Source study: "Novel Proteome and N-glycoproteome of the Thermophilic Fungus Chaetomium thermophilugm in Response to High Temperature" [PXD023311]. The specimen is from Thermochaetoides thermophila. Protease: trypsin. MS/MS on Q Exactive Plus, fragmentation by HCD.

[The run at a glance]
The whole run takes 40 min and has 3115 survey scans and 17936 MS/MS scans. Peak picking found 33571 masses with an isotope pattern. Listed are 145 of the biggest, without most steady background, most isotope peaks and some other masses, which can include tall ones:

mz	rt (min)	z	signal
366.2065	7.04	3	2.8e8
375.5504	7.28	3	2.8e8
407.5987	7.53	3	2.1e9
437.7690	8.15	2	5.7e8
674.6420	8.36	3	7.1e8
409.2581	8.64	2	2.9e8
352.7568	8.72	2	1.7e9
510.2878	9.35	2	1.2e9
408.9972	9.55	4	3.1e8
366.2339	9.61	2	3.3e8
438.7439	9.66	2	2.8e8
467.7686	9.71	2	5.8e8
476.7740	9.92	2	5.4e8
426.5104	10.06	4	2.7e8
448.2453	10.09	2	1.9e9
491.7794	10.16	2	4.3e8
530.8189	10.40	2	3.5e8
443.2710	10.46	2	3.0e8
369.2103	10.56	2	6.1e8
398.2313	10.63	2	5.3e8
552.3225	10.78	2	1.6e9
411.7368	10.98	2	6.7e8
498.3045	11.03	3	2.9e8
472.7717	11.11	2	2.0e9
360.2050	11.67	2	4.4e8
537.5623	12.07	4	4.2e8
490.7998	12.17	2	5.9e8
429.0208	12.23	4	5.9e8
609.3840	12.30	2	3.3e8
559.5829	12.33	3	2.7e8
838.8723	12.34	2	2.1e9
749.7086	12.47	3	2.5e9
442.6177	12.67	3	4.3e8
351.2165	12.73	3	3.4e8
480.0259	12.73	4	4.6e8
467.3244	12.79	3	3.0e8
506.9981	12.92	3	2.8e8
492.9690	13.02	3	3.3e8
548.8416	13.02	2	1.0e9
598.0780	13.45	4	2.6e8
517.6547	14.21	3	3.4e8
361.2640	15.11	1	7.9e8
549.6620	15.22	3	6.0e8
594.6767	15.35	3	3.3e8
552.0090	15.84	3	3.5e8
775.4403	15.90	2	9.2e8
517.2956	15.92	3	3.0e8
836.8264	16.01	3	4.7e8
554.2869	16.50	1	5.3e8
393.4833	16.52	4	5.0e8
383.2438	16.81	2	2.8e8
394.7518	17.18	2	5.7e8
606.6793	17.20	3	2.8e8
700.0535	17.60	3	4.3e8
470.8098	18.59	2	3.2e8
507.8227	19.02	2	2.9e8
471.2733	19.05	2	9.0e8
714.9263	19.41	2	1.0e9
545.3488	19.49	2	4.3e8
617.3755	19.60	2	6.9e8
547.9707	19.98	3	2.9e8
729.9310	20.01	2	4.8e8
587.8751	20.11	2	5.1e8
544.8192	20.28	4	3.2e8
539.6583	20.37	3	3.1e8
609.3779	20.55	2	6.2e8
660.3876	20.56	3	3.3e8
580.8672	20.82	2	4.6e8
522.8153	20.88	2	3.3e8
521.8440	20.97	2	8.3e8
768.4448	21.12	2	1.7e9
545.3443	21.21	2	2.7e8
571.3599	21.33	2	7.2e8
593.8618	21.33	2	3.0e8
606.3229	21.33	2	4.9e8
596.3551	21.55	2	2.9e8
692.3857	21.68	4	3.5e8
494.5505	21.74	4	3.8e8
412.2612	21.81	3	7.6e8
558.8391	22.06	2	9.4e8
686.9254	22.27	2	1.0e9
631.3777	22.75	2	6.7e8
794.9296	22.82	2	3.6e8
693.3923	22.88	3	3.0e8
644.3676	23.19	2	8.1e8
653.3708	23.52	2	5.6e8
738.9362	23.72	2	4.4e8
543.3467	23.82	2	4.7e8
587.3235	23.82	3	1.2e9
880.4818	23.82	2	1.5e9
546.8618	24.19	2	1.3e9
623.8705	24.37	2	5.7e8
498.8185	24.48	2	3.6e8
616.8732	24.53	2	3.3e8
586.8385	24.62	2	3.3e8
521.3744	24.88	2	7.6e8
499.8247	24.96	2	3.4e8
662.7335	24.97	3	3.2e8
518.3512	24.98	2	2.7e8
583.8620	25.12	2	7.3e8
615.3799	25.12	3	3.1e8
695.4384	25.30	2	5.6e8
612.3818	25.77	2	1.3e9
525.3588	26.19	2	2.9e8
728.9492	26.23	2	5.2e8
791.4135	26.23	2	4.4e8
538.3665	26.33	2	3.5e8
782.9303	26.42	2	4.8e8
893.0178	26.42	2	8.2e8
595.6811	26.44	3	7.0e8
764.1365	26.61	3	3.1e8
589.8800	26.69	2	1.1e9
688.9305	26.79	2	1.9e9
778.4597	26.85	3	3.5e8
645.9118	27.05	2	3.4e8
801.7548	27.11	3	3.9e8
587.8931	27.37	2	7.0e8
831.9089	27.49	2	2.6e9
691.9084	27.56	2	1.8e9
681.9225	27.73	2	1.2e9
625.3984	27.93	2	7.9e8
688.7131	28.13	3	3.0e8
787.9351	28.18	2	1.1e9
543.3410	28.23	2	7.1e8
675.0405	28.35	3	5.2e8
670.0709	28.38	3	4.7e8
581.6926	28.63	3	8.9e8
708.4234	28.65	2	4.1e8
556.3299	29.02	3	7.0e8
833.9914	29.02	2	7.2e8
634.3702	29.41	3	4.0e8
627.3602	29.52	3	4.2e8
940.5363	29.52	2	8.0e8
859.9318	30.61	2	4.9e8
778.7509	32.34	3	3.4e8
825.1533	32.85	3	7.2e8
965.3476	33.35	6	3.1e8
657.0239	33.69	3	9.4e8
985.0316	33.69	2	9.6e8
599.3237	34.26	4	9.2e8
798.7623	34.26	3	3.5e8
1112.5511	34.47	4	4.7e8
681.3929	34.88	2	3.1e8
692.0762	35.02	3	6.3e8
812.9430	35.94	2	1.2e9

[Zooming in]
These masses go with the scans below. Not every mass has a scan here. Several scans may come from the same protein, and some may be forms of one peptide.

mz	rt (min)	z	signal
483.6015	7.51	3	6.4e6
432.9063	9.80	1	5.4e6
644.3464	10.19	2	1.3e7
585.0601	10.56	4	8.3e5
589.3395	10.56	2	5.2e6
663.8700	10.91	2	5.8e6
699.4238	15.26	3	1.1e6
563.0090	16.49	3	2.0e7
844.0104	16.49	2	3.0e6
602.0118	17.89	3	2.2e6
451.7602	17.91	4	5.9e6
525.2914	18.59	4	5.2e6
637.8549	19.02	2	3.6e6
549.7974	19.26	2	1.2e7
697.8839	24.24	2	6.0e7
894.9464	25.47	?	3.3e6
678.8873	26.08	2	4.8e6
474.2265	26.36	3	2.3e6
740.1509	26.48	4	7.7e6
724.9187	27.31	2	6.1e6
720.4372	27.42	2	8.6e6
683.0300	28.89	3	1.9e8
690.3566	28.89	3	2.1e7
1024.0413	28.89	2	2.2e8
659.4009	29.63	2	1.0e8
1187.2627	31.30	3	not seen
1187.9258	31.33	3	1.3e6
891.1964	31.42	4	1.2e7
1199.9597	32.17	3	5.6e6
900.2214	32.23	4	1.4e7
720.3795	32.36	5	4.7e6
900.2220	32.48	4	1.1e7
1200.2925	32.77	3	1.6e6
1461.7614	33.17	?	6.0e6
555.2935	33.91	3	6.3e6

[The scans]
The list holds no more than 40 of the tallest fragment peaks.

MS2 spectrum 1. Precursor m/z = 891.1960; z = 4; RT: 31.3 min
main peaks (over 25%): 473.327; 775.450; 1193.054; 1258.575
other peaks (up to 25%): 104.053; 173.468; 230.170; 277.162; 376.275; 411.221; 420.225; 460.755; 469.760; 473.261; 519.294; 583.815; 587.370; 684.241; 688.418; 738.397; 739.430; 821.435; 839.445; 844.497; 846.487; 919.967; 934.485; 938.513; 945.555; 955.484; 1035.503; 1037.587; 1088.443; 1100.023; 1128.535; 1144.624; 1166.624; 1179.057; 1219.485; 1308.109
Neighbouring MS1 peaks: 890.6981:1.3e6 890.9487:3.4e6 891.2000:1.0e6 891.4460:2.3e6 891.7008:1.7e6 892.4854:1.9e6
Interpretation: (tmt)-DAGPPATVVEMGTFVHAC(cam)EGEMVVASTNPK(tmt) via the M+2 peak
P(correct): 99%
Protein: H/ACA ribonucleoprotein complex subunit (CTHT_0048300, G0SAZ1, Chaetomium thermophilum)
Peak identities:
imm(M)	104.053
whole tag	230.170
y1	376.275
y2	473.327
y3	587.370
y4	688.418
b6	738.397
y5	775.450
b7-H2O	821.435
b7	839.445
y6	846.487
b16^2	919.967
b8	938.513
y7	945.555
b17^2	955.484
b18^2	1035.503
b9	1037.587
b19^2	1100.023
b20^2	1128.535
b10	1166.624
b21^2	1193.054
b22^2	1258.575
b23^2	1308.109

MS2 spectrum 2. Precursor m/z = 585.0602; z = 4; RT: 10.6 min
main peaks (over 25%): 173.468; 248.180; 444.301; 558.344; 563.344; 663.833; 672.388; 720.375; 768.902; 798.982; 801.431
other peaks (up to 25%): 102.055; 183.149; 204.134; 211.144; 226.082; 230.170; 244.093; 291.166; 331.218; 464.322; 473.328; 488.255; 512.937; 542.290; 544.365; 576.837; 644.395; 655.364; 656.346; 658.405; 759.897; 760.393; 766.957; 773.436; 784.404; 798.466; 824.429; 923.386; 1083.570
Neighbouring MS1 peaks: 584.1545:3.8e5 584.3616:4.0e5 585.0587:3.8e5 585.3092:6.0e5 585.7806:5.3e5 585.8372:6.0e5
Interpretation: (tmt)-TLNNEPLNEPSNQH(cam)SK(tmt)
P(correct): 70%
Protein: Putative pab1-binding protein (CTHT_0061050, G0SF74, Chaetomium thermophilum), if the peptide is right
Peak identities:
imm(E)	102.055
int PL-CO	183.149
int PL	211.144
int NE-H2O	226.082
whole tag	230.170
int NE	244.093
b1	331.218
b2	444.301
y11^3	512.937
y7^2	542.290
b3	558.344
a4	644.395
b4-NH3	655.364
y9^2	663.833
b4	672.388
y10^2	720.375
y11-H2O^2	759.897
y11-NH3^2	760.393
y11^2	768.902
a5	773.436
b5-NH3	784.404
b5	801.431
y7	1083.570

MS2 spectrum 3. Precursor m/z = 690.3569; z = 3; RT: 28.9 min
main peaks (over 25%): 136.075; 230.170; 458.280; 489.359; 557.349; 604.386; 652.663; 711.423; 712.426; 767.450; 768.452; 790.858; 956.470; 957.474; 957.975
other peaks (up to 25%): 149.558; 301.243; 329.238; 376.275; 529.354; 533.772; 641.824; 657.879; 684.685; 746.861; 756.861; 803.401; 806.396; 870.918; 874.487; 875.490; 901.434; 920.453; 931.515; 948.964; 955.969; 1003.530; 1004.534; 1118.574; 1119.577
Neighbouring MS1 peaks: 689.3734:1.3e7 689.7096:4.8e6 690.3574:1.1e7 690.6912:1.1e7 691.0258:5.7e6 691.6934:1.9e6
Interpretation: not identified

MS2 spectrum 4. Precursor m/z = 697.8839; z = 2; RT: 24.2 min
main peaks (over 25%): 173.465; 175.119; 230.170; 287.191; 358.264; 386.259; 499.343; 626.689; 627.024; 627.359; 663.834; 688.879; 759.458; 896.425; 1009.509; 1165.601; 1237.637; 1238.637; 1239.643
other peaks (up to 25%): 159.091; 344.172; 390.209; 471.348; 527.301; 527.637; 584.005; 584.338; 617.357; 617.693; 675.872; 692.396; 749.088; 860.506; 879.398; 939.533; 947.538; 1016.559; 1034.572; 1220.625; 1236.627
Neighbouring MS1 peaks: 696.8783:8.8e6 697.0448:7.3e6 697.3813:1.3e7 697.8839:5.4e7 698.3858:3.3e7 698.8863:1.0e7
Interpretation: (tmt)-GVLPYTSSWR
P(correct): 99%
Protein: trimethyllysine dioxygenase (CTHT_0067480, G0SGT3, Chaetomium thermophilum)
Peak identities:
imm(W)	159.091
y1	175.119
whole tag	230.170
b1	287.191
y2-NH3	344.172
a2	358.264
b2	386.259
a3	471.348
b3	499.343
precursor-H2O^2	688.879
b5	759.458
b6	860.506
y7-NH3	879.398
y7	896.425
b7	947.538
y8	1009.509
b8-H2O	1016.559
b8	1034.572

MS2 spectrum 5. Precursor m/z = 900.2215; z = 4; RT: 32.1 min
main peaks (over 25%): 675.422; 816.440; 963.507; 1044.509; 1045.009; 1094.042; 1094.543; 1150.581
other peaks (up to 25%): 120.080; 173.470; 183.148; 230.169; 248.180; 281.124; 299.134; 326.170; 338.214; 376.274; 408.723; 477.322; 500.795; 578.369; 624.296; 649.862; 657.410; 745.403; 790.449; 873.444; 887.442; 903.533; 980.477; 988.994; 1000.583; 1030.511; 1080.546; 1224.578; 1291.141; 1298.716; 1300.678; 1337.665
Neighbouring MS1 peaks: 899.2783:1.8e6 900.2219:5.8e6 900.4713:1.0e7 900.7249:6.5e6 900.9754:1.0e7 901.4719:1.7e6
Interpretation: (tmt)-AATSGQAFPQSVFDHWQVLPGGSPLDPTTK(tmt)
P(correct): 99%
Protein: Elongation factor 2 (CTHT_0033570, G0S5T7, Chaetomium thermophilum)
Peak identities:
imm(F)	120.080
whole tag	230.169
int PGGS	299.134
int PLD	326.170
y4^2	338.214
y1	376.274
y2	477.322
y7^2	500.795
y3	578.369
y11^2	649.862
y4-H2O	657.410
y4	675.422
b6	745.403
y5	790.449
b7	816.440
b15^2	887.442
y6	903.533
b8	963.507
b16^2	980.477
y7	1000.583
b17^2	1044.509
b17^2 13C	1045.009
b18^2	1094.042
b18^2 13C	1094.543
b19^2	1150.581
b23-NH3^2	1291.141
y11	1298.716

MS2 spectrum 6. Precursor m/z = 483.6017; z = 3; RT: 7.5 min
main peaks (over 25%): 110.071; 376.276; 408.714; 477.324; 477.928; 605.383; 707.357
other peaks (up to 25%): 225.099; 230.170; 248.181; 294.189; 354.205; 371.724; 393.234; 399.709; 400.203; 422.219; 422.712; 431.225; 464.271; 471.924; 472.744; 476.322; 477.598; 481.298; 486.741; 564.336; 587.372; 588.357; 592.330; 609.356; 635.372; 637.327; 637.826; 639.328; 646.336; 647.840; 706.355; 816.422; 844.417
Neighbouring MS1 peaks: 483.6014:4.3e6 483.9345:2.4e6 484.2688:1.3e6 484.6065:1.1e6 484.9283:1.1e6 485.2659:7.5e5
Interpretation: (tmt)-YAQDHQTK(tmt)
P(correct): 99%
Protein: Dehydrogenase FUB6 (CTHT_0049510, G0SBA4, Chaetomium thermophilum)
Peak identities:
imm(H)	110.071
whole tag	230.170
y3-H2O^2	294.189
y4^2	371.724
y1	376.276
b1	393.234
b5^2	422.712
b2	464.271
y2	477.324
precursor-H2O^3	477.598
precursor-NH3^3	477.928
b6^2	486.741
a3	564.336
y3-H2O	587.372
y3-NH3	588.357
b3	592.330
y3	605.383
b4	707.357
a5	816.422
b5	844.417

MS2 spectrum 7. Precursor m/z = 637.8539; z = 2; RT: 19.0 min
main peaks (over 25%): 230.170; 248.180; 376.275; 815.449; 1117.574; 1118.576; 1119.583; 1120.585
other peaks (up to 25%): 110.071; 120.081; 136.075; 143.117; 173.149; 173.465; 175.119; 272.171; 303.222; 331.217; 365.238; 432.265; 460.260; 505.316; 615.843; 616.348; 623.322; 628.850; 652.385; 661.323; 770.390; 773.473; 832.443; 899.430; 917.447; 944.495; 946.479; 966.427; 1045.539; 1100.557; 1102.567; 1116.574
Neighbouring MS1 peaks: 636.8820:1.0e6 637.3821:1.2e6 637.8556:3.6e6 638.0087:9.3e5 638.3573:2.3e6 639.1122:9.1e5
Interpretation: (tmt)-VGQVVQEMR
P(correct): 60%
Protein: Elongation factor 2 (CTHT_0033570, G0S5T7, Chaetomium thermophilum), if the peptide is right
Peak identities:
y1	175.119
whole tag	230.170
precursor-H2O^2	628.850
y8	946.479

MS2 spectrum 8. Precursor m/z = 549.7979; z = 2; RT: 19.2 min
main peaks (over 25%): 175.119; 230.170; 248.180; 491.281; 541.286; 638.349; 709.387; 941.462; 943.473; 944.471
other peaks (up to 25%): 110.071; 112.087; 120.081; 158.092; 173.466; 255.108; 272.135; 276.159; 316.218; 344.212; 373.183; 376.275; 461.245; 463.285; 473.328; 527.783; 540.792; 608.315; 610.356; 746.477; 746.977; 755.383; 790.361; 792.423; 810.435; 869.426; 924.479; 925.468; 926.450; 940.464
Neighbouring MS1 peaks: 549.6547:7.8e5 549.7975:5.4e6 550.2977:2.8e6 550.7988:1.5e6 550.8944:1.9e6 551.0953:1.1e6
Interpretation: (tmt)-NFFATNR
P(correct): 99%
Protein: Putative aminotransferase class I and II family protein (CTHT_0036500, G0S7D8, Chaetomium thermophilum)
Peak identities:
imm(R-NH3)	112.087
imm(F)	120.081
y1-NH3	158.092
y1	175.119
whole tag	230.170
y2-NH3	272.135
a1	316.218
b1	344.212
y3-NH3	373.183
y4	461.245
a2	463.285
b2	491.281
precursor-H2O^2	540.792
precursor-NH3^2	541.286
y5	608.315
a3	610.356
b3	638.349
b4	709.387
y6	755.383
b5-H2O	792.423
b5	810.435
b6	924.479

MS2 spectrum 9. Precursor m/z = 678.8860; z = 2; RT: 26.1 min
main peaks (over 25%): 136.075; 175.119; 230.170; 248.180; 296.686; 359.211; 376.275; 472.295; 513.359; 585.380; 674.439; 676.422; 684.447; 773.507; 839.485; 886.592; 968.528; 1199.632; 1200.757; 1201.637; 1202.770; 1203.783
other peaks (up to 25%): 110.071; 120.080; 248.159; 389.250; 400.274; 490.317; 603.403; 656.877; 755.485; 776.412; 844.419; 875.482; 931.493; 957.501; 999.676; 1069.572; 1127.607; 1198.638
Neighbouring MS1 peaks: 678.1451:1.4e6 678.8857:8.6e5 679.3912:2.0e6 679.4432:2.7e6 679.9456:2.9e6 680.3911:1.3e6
Interpretation: (tmt)-GLLYYETIR
P(correct): 99%
Protein: Eukaryotic translation initiation factor 3 subunit C (NIP1, G0SFL2, Chaetomium thermophilum)
Peak identities:
imm(Y)	136.075
y1	175.119
whole tag	230.170
y3	389.250
b2	400.274
b3	513.359
b4	676.422
b5	839.485
y6	844.419
y7	957.501
b6	968.528
b7	1069.572

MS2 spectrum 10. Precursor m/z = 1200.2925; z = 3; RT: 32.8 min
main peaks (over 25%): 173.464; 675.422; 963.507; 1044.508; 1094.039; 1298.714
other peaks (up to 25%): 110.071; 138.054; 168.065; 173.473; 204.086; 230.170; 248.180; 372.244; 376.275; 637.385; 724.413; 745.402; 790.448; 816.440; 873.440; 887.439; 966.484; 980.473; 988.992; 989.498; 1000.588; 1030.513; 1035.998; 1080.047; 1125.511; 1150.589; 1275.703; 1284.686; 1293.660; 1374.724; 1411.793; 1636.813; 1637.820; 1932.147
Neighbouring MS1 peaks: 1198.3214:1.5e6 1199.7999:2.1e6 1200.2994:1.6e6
Interpretation: (tmt)-AATSGQAFPQSVFDHWQVLPGGSPLDPTTK(tmt) via the M+1 peak
P(correct): 99%
Protein: Elongation factor 2 (CTHT_0033570, G0S5T7, Chaetomium thermophilum)
Peak identities:
imm(H)	110.071
whole tag	230.170
b2	372.244
y1	376.275
y4	675.422
b6	745.402
y5	790.448
b7	816.440
b15^2	887.439
b8	963.507
b16^2	980.473
y7	1000.588
b17-NH3^2	1035.998
b17^2	1044.508
b18^2	1094.039
b19^2	1150.589
y11	1298.714
b12	1374.724
y12	1411.793
b14	1636.813
b14 13C	1637.820

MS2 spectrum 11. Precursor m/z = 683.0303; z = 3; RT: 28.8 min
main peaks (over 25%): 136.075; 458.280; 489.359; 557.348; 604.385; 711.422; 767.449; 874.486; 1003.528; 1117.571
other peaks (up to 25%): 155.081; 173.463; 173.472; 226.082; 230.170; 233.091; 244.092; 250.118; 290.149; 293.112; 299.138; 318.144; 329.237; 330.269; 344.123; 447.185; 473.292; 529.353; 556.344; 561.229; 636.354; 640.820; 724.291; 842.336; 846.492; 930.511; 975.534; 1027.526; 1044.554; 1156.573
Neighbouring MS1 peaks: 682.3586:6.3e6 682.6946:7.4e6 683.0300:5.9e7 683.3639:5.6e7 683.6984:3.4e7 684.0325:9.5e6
Interpretation: (tmt)-VEVPGYENYYDK(tmt)L
P(correct): 99%
Protein: Elongation factor 2 (CTHT_0033570, G0S5T7, Chaetomium thermophilum)
Peak identities:
imm(Y)	136.075
int PG	155.081
int EN-H2O	226.082
whole tag	230.170
int EN	244.092
int YE	293.112
int PGY	318.144
b1	329.237
int PGYE	447.185
b2	458.280
int DK(tmt)	473.292
y2	489.359
a3	529.353
b3	557.348
int PGYEN	561.229
y3	604.385
int YDK(tmt)	636.354
b5	711.422
int PGYENY	724.291
y4	767.449
a6	846.492
b6	874.486
y5	930.511
a7	975.534
b7	1003.528
y6-NH3	1027.526
y6	1044.554
b8	1117.571
y7-NH3	1156.573

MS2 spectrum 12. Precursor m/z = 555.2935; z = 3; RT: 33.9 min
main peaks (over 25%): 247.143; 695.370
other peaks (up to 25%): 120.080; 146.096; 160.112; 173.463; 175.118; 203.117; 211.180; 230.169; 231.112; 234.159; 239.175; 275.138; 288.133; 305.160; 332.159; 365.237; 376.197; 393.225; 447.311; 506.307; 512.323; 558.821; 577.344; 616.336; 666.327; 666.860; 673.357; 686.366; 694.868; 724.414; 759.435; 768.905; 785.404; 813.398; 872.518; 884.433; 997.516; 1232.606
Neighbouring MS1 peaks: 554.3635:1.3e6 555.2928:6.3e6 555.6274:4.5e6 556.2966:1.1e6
Interpretation: no reliable match

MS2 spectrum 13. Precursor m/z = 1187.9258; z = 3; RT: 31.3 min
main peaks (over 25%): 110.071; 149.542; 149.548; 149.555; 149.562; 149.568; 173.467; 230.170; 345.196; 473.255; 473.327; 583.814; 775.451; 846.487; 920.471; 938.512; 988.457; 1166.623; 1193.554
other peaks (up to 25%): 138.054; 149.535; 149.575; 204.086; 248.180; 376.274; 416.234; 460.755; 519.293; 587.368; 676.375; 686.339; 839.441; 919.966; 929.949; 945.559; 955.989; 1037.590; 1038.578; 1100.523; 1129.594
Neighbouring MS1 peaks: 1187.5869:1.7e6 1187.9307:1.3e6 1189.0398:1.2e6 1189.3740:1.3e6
Interpretation: (tmt)-DAGPPATVVEMGTFVHAC(cam)EGEMVVASTNPK(tmt) via the M+2 peak
P(correct): 99%
Protein: H/ACA ribonucleoprotein complex subunit (CTHT_0048300, G0SAZ1, Chaetomium thermophilum)
Peak identities:
imm(H)	110.071
whole tag	230.170
b1	345.196
y1	376.274
b2	416.234
b3	473.255
y2	473.327
y3	587.368
y5	775.451
b7	839.441
y6	846.487
b16^2	919.966
b16^2 13C	920.471
y15^2	929.949
b8	938.512
y7	945.559
b9	1037.590
b10	1166.623

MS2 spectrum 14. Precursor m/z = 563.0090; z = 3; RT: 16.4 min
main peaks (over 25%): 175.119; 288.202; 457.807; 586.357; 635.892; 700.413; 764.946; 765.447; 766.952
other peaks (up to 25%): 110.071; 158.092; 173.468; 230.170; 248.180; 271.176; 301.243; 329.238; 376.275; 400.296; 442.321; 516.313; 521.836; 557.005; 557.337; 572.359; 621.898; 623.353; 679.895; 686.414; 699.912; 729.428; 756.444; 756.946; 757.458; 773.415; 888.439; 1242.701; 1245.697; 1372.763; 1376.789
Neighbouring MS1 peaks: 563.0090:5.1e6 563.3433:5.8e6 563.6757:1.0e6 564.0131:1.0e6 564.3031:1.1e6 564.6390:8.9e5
Interpretation: (tmt)-VIK(tmt)DQEVEIR
P(correct): 99%
Protein: Putative pab1-binding protein (CTHT_0061050, G0SF74, Chaetomium thermophilum)
Peak identities:
y1-NH3	158.092
y1	175.119
whole tag	230.170
y2-NH3	271.176
y2	288.202
a1	301.243
b1	329.238
b3^2	400.296
b2	442.321
b4^2	457.807
y4	516.313
b5^2	521.836
precursor-H2O^3	557.005
precursor-NH3^3	557.337
b6^2	586.357
y8^2	623.353
b7^2	635.892
y9^2	679.895
b8^2	700.413
y6	773.415
y7	888.439
y8	1245.697

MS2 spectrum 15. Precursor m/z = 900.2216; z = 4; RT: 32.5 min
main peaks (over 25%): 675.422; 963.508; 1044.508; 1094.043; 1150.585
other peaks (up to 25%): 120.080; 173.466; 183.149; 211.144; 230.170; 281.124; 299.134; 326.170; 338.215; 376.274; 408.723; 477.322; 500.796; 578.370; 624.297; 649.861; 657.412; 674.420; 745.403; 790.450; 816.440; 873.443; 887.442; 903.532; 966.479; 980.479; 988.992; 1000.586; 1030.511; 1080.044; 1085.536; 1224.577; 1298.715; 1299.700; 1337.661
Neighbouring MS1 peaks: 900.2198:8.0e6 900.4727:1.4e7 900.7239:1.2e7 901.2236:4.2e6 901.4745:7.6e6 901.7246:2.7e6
The same precursor as scan 5 and at about the same time. Recurring here: scan 5's y4, y4^2, y5, y6, y7, y7^2, y11 and y11^2.
Interpretation: (tmt)-AATSGQAFPQSVFDHWQVLPGGSPLDPTTK(tmt)
P(correct): 99%
Protein: Elongation factor 2 (CTHT_0033570, G0S5T7, Chaetomium thermophilum)
Peak identities:
imm(F)	120.080
int LP-CO	183.149
int LP	211.144
whole tag	230.170
int PGGS	299.134
int PLD	326.170
y4^2	338.215
y1	376.274
y2	477.322
y7^2	500.796
y3	578.370
y11^2	649.861
y4-H2O	657.412
y4	675.422
b6	745.403
y5	790.450
b7	816.440
b15^2	887.442
y6	903.532
b8	963.508
b16^2	980.479
y7	1000.586
b17^2	1044.508
b18-NH3^2	1085.536
b18^2	1094.043
b19^2	1150.585
y11	1298.715

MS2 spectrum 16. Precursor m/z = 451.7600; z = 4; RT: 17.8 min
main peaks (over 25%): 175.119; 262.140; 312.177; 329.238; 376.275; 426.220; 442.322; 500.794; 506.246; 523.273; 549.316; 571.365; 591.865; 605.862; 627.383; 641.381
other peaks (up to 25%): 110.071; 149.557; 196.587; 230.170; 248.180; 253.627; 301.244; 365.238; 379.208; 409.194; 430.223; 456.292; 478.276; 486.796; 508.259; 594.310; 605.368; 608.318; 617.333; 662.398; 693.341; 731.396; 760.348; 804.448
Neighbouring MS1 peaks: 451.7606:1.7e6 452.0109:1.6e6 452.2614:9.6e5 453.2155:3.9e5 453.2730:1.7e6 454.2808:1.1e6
Interpretation: (tmt)-VLEC(cam)IRPLAPNHR
P(correct): 99%
Protein: trimethyllysine dioxygenase (CTHT_0067480, G0SGT3, Chaetomium thermophilum)
Peak identities:
imm(H)	110.071
y1	175.119
whole tag	230.170
y4-NH3^2	253.627
y4^2	262.140
a1	301.244
y2	312.177
b1	329.238
y3-NH3	409.194
y3	426.220
int C(cam)IR	430.223
b2	442.322
b6^2	500.794
y4-NH3	506.246
y4	523.273
b7^2	549.316
b3	571.365
y5	594.310
b8^2	605.862
y10^2	617.333
b9^2	641.381
b4	731.396
y7	804.448

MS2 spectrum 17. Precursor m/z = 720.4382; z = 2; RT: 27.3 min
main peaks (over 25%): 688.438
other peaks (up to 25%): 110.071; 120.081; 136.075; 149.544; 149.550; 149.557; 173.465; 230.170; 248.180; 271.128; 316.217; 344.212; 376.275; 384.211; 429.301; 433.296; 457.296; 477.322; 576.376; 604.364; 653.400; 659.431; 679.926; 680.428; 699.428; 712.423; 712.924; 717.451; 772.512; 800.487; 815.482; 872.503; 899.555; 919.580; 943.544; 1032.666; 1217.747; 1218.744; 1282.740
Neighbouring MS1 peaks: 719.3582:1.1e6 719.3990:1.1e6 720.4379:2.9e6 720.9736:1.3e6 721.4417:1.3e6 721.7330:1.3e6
Interpretation: (tmt)-NIFLM(ox)VTK(tmt)
P(correct): 99%
Protein: Dehydrogenase FUB6 (CTHT_0049510, G0SBA4, Chaetomium thermophilum)
Peak identities:
imm(F)	120.081
whole tag	230.170
a1	316.217
b1	344.212
y1	376.275
a2	429.301
b2	457.296
y2	477.322
b3	604.364
y4-CH4SO	659.431
precursor-CH4SO^2	688.438
b4	717.451
y5-CH4SO	772.512
b5-CH4SO	800.487
b6-CH4SO	899.555
y6-CH4SO	919.580
y7-CH4SO	1032.666

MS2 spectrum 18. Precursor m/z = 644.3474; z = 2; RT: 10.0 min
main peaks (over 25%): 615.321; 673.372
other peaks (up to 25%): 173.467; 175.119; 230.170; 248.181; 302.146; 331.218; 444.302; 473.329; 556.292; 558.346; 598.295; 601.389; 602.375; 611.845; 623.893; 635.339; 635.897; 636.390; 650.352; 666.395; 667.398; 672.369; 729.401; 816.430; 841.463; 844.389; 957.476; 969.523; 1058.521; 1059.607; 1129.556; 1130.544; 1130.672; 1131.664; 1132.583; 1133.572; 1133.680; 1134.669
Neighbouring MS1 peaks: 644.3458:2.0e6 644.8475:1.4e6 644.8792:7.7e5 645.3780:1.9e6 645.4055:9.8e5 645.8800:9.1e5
Interpretation: (tmt)-TLNDPAQGSR
P(correct): 99%
Protein: Nucleoporin NUP57 (NUP57, G0S0R2, Chaetomium thermophilum)
Peak identities:
y1	175.119
whole tag	230.170
y3-NH3	302.146
b1	331.218
b2	444.302
b3	558.346
y6-NH3	598.295
y6	615.321
precursor-H2O^2	635.339
b4	673.372
b6	841.463
y8	844.389
y9	957.476
b7	969.523

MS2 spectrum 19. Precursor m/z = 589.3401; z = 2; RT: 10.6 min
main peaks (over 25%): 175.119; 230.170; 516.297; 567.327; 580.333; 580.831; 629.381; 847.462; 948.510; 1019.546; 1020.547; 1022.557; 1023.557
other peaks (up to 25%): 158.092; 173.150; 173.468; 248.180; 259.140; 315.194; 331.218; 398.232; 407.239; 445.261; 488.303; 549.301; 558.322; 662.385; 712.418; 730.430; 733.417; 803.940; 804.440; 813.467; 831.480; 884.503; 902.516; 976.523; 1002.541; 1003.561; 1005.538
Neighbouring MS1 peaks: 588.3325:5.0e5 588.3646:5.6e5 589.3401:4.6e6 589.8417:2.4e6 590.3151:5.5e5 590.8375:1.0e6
Interpretation: (tmt)-TNAITTATR
P(correct): 99%
Protein: pH-response regulator protein palC (CTHT_0057520, G0SCK1, Chaetomium thermophilum)
Peak identities:
y1-NH3	158.092
y1	175.119
whole tag	230.170
y2-NH3	259.140
b1	331.218
b2	445.261
a3	488.303
b3	516.297
y5	549.301
precursor-H2O^2	580.333
precursor-NH3^2	580.831
b4	629.381
y6	662.385
b5-H2O	712.418
b5	730.430
y7	733.417
b6-H2O	813.467
b6	831.480
y8	847.462
b7-H2O	884.503
b7	902.516
b8	1003.561

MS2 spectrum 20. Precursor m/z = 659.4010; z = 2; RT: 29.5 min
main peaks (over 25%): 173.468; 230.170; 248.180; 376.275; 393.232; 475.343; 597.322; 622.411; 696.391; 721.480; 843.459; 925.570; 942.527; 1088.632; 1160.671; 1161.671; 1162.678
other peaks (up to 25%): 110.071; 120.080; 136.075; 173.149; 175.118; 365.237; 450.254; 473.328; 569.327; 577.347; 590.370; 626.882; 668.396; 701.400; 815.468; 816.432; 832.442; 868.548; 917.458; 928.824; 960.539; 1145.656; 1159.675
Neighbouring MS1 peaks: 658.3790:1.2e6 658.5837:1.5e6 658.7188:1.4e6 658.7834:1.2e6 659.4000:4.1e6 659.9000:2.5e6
Interpretation: (tmt)-YGFVFVK(tmt)
P(correct): 99%
Protein: trimethyllysine dioxygenase (CTHT_0067480, G0SGT3, Chaetomium thermophilum)
Peak identities:
imm(F)	120.080
imm(Y)	136.075
whole tag	230.170
a1	365.237
y1	376.275
b1	393.232
b2	450.254
y2	475.343
a3	569.327
b3	597.322
y3	622.411
a4	668.396
b4	696.391
y4	721.480
a5	815.468
b5	843.459
y5	868.548
y6	925.570
b6	942.527

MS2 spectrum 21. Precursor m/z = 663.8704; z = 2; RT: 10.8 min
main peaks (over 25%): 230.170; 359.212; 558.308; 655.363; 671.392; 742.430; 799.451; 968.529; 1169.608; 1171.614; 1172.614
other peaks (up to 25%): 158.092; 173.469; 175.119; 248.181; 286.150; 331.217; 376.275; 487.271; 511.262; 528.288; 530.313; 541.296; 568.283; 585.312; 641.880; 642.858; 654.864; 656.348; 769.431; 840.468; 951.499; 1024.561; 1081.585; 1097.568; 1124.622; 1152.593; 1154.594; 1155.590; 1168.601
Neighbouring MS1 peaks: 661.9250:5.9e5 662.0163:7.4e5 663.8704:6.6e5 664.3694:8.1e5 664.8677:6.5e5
Interpretation: (tmt)-EQALAGPQGAR
P(correct): 99%
Protein: Serine/threonine-protein kinase TOR (CTHT_0046380, G0S9M0, Chaetomium thermophilum)
Peak identities:
y1-NH3	158.092
y1	175.119
whole tag	230.170
y3-NH3	286.150
a1	331.217
b1	359.212
b2	487.271
y5-NH3	511.262
y5	528.288
a3	530.313
b3	558.308
y6-NH3	568.283
y6	585.312
precursor-H2O^2	654.864
y7	656.348
b4	671.392
b5	742.430
y8	769.431
b6	799.451
y9	840.468
y10-NH3	951.499
y10	968.529
b8	1024.561
b9	1081.585

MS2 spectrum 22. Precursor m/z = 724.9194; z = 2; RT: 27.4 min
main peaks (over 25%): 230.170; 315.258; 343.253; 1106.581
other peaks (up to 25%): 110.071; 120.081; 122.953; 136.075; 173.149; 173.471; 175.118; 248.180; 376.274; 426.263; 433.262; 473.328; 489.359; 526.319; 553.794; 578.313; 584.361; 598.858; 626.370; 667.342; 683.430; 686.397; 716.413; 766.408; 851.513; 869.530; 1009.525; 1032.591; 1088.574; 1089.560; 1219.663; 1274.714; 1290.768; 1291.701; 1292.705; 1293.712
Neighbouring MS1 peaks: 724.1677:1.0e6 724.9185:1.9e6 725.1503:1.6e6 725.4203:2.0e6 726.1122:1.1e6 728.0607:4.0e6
Interpretation: (tmt)-IPGSVVSYIER
P(correct): 99%
Protein: Eukaryotic translation initiation factor 3 subunit C (NIP1, G0SFL2, Chaetomium thermophilum)
Peak identities:
imm(Y)	136.075
y1	175.118
whole tag	230.170
a1	315.258
b1	343.253
y10^2	553.794
b4	584.361
y5	667.342
b5	683.430
y6	766.408
b7-H2O	851.513
b7	869.530
y9	1009.525
b8	1032.591
y10-H2O	1088.574
y10-NH3	1089.560
y10	1106.581
b10	1274.714

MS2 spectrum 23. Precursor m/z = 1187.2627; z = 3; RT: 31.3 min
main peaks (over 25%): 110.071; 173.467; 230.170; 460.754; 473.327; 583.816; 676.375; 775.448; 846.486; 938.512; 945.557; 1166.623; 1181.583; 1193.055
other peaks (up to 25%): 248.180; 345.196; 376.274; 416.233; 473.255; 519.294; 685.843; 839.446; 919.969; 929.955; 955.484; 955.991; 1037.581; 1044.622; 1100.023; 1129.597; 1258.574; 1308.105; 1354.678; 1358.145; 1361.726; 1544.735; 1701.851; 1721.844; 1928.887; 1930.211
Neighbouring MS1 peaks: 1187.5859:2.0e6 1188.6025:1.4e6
Interpretation: (tmt)-DAGPPATVVEMGTFVHAC(cam)EGEMVVASTNPK(tmt)
P(correct): 99%
Protein: H/ACA ribonucleoprotein complex subunit (CTHT_0048300, G0SAZ1, Chaetomium thermophilum)
Peak identities:
imm(H)	110.071
whole tag	230.170
b1	345.196
y1	376.274
b2	416.233
b3	473.255
y2	473.327
y5	775.448
b7	839.446
y6	846.486
b16^2	919.969
y15^2	929.955
b8	938.512
y7	945.557
b17^2	955.484
b17^2 13C	955.991
b9	1037.581
y8	1044.622
b19^2	1100.023
b10	1166.623
precursor-NH3^3	1181.583
b21^2	1193.055
b22^2	1258.574
b23^2	1308.105
b12	1354.678
y11	1361.726
b15	1701.851
y14	1721.844

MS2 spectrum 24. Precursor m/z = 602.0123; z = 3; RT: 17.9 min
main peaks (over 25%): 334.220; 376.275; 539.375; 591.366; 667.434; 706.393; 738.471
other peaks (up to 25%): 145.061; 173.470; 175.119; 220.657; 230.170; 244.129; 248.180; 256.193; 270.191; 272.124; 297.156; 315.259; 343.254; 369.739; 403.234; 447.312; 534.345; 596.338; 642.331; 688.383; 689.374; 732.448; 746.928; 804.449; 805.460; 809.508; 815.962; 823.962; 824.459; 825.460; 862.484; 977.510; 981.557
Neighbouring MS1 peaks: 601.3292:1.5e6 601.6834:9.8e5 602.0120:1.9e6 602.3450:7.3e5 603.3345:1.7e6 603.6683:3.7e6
Interpretation: (tmt)-VLEC(cam)IRPLAPNHR
P(correct): 90%
Protein: trimethyllysine dioxygenase (CTHT_0067480, G0SGT3, Chaetomium thermophilum)
Peak identities:
y1	175.119
whole tag	230.170
precursor-NH3^3	596.338
b11^2	746.928
y7	804.449

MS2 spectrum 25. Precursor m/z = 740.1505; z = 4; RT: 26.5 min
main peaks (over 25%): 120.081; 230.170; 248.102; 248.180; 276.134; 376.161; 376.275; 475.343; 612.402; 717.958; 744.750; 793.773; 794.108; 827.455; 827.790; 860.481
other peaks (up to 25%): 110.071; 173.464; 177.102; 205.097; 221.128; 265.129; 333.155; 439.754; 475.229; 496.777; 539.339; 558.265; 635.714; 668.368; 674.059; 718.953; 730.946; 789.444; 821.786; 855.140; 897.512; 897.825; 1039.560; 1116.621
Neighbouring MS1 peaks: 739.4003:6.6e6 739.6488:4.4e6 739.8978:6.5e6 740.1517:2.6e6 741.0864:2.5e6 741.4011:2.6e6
Interpretation: unassigned

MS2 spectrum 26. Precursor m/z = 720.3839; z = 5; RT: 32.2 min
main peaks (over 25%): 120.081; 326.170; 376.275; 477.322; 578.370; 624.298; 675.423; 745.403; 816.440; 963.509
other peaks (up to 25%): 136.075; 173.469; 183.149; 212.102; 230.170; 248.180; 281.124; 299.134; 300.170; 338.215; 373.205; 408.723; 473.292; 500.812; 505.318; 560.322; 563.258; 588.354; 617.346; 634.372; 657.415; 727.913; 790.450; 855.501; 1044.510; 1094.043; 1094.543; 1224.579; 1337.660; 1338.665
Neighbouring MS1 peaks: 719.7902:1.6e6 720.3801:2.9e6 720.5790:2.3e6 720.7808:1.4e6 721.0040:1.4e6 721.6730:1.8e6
Same neutral mass as scan 15, at another charge and at about the same time. The peaks in common include scan 15's b17^2, b18^2, y1, y2, y3, y4, y4^2 and y5.
Interpretation: (tmt)-AATSGQAFPQSVFDHWQVLPGGSPLDPTTK(tmt)
P(correct): 90%
Protein: Elongation factor 2 (CTHT_0033570, G0S5T7, Chaetomium thermophilum)
Peak identities:
imm(F)	120.081
int PGG	212.102
whole tag	230.170
int PGGS	299.134
int PLD	326.170
y4^2	338.215
y1	376.275
b3	473.292
y2	477.322
b4	560.322
y3	578.370
b5	617.346
y4-H2O	657.415
y4	675.423
b6	745.403
y5	790.450
b7	816.440
b8	963.509
b17^2	1044.510
b18^2	1094.043
b18^2 13C	1094.543

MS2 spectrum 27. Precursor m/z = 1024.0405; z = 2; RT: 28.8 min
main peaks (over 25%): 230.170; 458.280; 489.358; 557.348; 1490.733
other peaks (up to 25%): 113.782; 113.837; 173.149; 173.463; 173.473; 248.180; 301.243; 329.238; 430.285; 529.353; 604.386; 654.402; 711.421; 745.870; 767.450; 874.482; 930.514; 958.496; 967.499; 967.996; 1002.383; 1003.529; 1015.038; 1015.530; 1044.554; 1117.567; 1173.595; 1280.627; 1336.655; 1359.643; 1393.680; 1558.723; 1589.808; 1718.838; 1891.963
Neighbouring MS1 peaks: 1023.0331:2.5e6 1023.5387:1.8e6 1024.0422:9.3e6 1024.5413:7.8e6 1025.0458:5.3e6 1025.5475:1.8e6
The same neutral mass as scan 11, at another charge and at about the same time. The peaks in common include that scan's b6, b7, b8, y2, y3, y4, y5 and y6.
Interpretation: (tmt)-VEVPGYENYYDK(tmt)L
P(correct): 99%
Protein: Elongation factor 2 (CTHT_0033570, G0S5T7, Chaetomium thermophilum)
Peak identities:
whole tag	230.170
a1	301.243
b1	329.238
a2	430.285
b2	458.280
y2	489.358
a3	529.353
b3	557.348
y3	604.386
b4	654.402
b5	711.421
y10^2	745.870
y4	767.450
b6	874.482
y5	930.514
b12^2	958.496
b7	1003.529
precursor-H2O^2	1015.038
precursor-NH3^2	1015.530
y6	1044.554
b8	1117.567
y7	1173.595
b9	1280.627
y8	1336.655
y9	1393.680
y10	1490.733
b11	1558.723
y11	1589.808
y12	1718.838

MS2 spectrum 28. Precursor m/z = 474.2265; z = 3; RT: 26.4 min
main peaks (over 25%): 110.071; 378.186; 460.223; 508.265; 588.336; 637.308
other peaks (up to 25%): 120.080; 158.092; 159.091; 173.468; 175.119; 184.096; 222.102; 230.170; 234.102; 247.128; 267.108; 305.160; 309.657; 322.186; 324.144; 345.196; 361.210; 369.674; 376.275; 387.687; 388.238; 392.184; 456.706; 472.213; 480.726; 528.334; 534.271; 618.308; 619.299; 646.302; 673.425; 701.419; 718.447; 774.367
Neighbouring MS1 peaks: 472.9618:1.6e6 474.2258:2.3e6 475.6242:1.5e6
Interpretation: (tmt)-DDWHEWFR via the M+1 peak
P(correct): 99%
Protein: Serine/threonine-protein kinase TOR (CTHT_0046380, G0S9M0, Chaetomium thermophilum)
Peak identities:
imm(H)	110.071
imm(F)	120.080
y1-NH3	158.092
imm(W)	159.091
y1	175.119
whole tag	230.170
int HE	267.108
y2-NH3	305.160
y2	322.186
int WH	324.144
b1	345.196
y5^2	387.687
b4^2	392.184
b5^2	456.706
b2	460.223
y6-NH3^2	472.213
y6^2	480.726
y3	508.265
a3	618.308
y4-H2O	619.299
y4	637.308
b3	646.302
y5	774.367

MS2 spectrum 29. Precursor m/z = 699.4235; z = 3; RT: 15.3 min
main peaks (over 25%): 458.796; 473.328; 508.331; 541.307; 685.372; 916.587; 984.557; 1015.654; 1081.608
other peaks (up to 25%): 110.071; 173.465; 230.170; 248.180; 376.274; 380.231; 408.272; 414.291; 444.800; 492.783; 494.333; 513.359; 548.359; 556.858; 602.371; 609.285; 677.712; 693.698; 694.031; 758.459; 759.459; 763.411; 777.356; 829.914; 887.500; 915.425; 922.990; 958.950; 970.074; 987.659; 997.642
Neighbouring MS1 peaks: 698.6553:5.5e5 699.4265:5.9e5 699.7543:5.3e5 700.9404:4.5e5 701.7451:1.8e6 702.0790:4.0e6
Interpretation: (tmt)-K(tmt)VETVPPEGVEPK(tmt)
P(correct): 99%
Protein: Uncharacterized protein (CTHT_0069290, G0SHA3, Chaetomium thermophilum)
Peak identities:
whole tag	230.170
y1	376.274
b3^2	408.272
b4^2	458.796
y2	473.328
y7^2	492.783
b5^2	508.331
y8^2	541.307
b6^2	556.858
y3	602.371
int PPEGVE	609.285
y5	758.459
y6	887.500
b4	916.587
y7	984.557
a5	987.659
b5-H2O	997.642
b5	1015.654
y8	1081.608

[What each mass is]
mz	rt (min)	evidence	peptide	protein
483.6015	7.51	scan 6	(tmt)-YAQDHQTK(tmt)	Dehydrogenase FUB6 (G0SBA4)
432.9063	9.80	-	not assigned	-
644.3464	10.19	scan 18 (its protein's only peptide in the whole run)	(tmt)-TLNDPAQGSR	NUP57 (rests on one peptide)
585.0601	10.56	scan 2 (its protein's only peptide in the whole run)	(tmt)-TLNNEPLNEPSNQH(cam)SK(tmt) (uncertain)	Putative pab1-binding protein (G0SF74), if the peptide is right (rests on one peptide)
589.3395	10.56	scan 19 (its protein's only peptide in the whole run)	(tmt)-TNAITTATR	pH-response regulator protein palC (G0SCK1) (rests on one peptide)
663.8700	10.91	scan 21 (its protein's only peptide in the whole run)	(tmt)-EQALAGPQGAR	Serine/threonine-protein kinase TOR (G0S9M0) (rests on one peptide)
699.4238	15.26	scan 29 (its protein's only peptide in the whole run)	(tmt)-K(tmt)VETVPPEGVEPK(tmt)	Uncharacterized protein (G0SHA3) (rests on one peptide)
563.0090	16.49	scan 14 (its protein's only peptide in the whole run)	(tmt)-VIK(tmt)DQEVEIR	Putative pab1-binding protein (G0SF74) (rests on one peptide)
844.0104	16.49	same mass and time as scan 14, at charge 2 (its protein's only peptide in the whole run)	(tmt)-VIK(tmt)DQEVEIR	Putative pab1-binding protein (G0SF74) (rests on one peptide)
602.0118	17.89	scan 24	(tmt)-VLEC(cam)IRPLAPNHR	trimethyllysine dioxygenase (G0SGT3)
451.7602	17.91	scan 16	(tmt)-VLEC(cam)IRPLAPNHR	trimethyllysine dioxygenase (G0SGT3)
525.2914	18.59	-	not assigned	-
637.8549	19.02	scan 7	(tmt)-VGQVVQEMR (uncertain)	Elongation factor 2 (G0S5T7), if the peptide is right
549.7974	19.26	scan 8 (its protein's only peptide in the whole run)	(tmt)-NFFATNR	Putative aminotransferase class I and II family protein (G0S7D8) (rests on one peptide)
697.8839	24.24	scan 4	(tmt)-GVLPYTSSWR	trimethyllysine dioxygenase (G0SGT3)
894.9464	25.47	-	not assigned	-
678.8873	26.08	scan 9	(tmt)-GLLYYETIR	NIP1
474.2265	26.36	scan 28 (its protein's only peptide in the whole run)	(tmt)-DDWHEWFR via the M+1 peak	Serine/threonine-protein kinase TOR (G0S9M0) (rests on one peptide)
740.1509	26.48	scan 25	not assigned	-
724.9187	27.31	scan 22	(tmt)-IPGSVVSYIER	NIP1
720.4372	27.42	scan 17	(tmt)-NIFLM(ox)VTK(tmt)	Dehydrogenase FUB6 (G0SBA4)
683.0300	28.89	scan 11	(tmt)-VEVPGYENYYDK(tmt)L	Elongation factor 2 (G0S5T7)
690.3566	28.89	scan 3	not assigned	-
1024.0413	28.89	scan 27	(tmt)-VEVPGYENYYDK(tmt)L	Elongation factor 2 (G0S5T7)
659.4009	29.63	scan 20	(tmt)-YGFVFVK(tmt)	trimethyllysine dioxygenase (G0SGT3)
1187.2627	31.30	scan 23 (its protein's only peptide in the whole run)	(tmt)-DAGPPATVVEMGTFVHAC(cam)EGEMVVASTNPK(tmt)	H/ACA ribonucleoprotein complex subunit (G0SAZ1) (rests on one peptide)
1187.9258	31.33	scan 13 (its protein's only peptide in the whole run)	(tmt)-DAGPPATVVEMGTFVHAC(cam)EGEMVVASTNPK(tmt) via the M+2 peak	H/ACA ribonucleoprotein complex subunit (G0SAZ1) (rests on one peptide)
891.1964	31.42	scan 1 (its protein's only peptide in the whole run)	(tmt)-DAGPPATVVEMGTFVHAC(cam)EGEMVVASTNPK(tmt) via the M+2 peak	H/ACA ribonucleoprotein complex subunit (G0SAZ1) (rests on one peptide)
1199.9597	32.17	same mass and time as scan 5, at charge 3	(tmt)-AATSGQAFPQSVFDHWQVLPGGSPLDPTTK(tmt)	Elongation factor 2 (G0S5T7)
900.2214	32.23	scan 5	(tmt)-AATSGQAFPQSVFDHWQVLPGGSPLDPTTK(tmt)	Elongation factor 2 (G0S5T7)
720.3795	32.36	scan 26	(tmt)-AATSGQAFPQSVFDHWQVLPGGSPLDPTTK(tmt)	Elongation factor 2 (G0S5T7)
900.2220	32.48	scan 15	(tmt)-AATSGQAFPQSVFDHWQVLPGGSPLDPTTK(tmt)	Elongation factor 2 (G0S5T7)
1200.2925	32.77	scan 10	(tmt)-AATSGQAFPQSVFDHWQVLPGGSPLDPTTK(tmt) via the M+1 peak	Elongation factor 2 (G0S5T7)
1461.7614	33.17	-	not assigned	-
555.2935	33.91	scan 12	not assigned	-

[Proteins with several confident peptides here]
- Scans 4, 16, 20 and 24: 3 peptides of trimethyllysine dioxygenase (CTHT_0067480, G0SGT3, Chaetomium thermophilum). These scans cover residues 96-108, 229-235 and 388-397 of its 480 residues.
- Scans 5, 10, 11, 15, 26 and 27: 2 peptides of Elongation factor 2 (CTHT_0033570, G0S5T7, Chaetomium thermophilum). These scans cover residues 788-817 and 833-845 of its 845 residues. Scan 7 may belong here too.
- Scans 6 and 17: 2 peptides of Dehydrogenase FUB6 (CTHT_0049510, G0SBA4, Chaetomium thermophilum). These scans cover residues 280-287 and 305-312 of its 359 residues.
- Scans 9 and 22: 2 peptides of Eukaryotic translation initiation factor 3 subunit C (NIP1, G0SFL2, Chaetomium thermophilum). These scans cover residues 366-376 and 412-420 of its 866 residues.
- Scans 21 and 28: 2 peptides of Serine/threonine-protein kinase TOR (CTHT_0046380, G0S9M0, Chaetomium thermophilum). These scans cover residues 1144-1151 and 2313-2323 of its 2440 residues.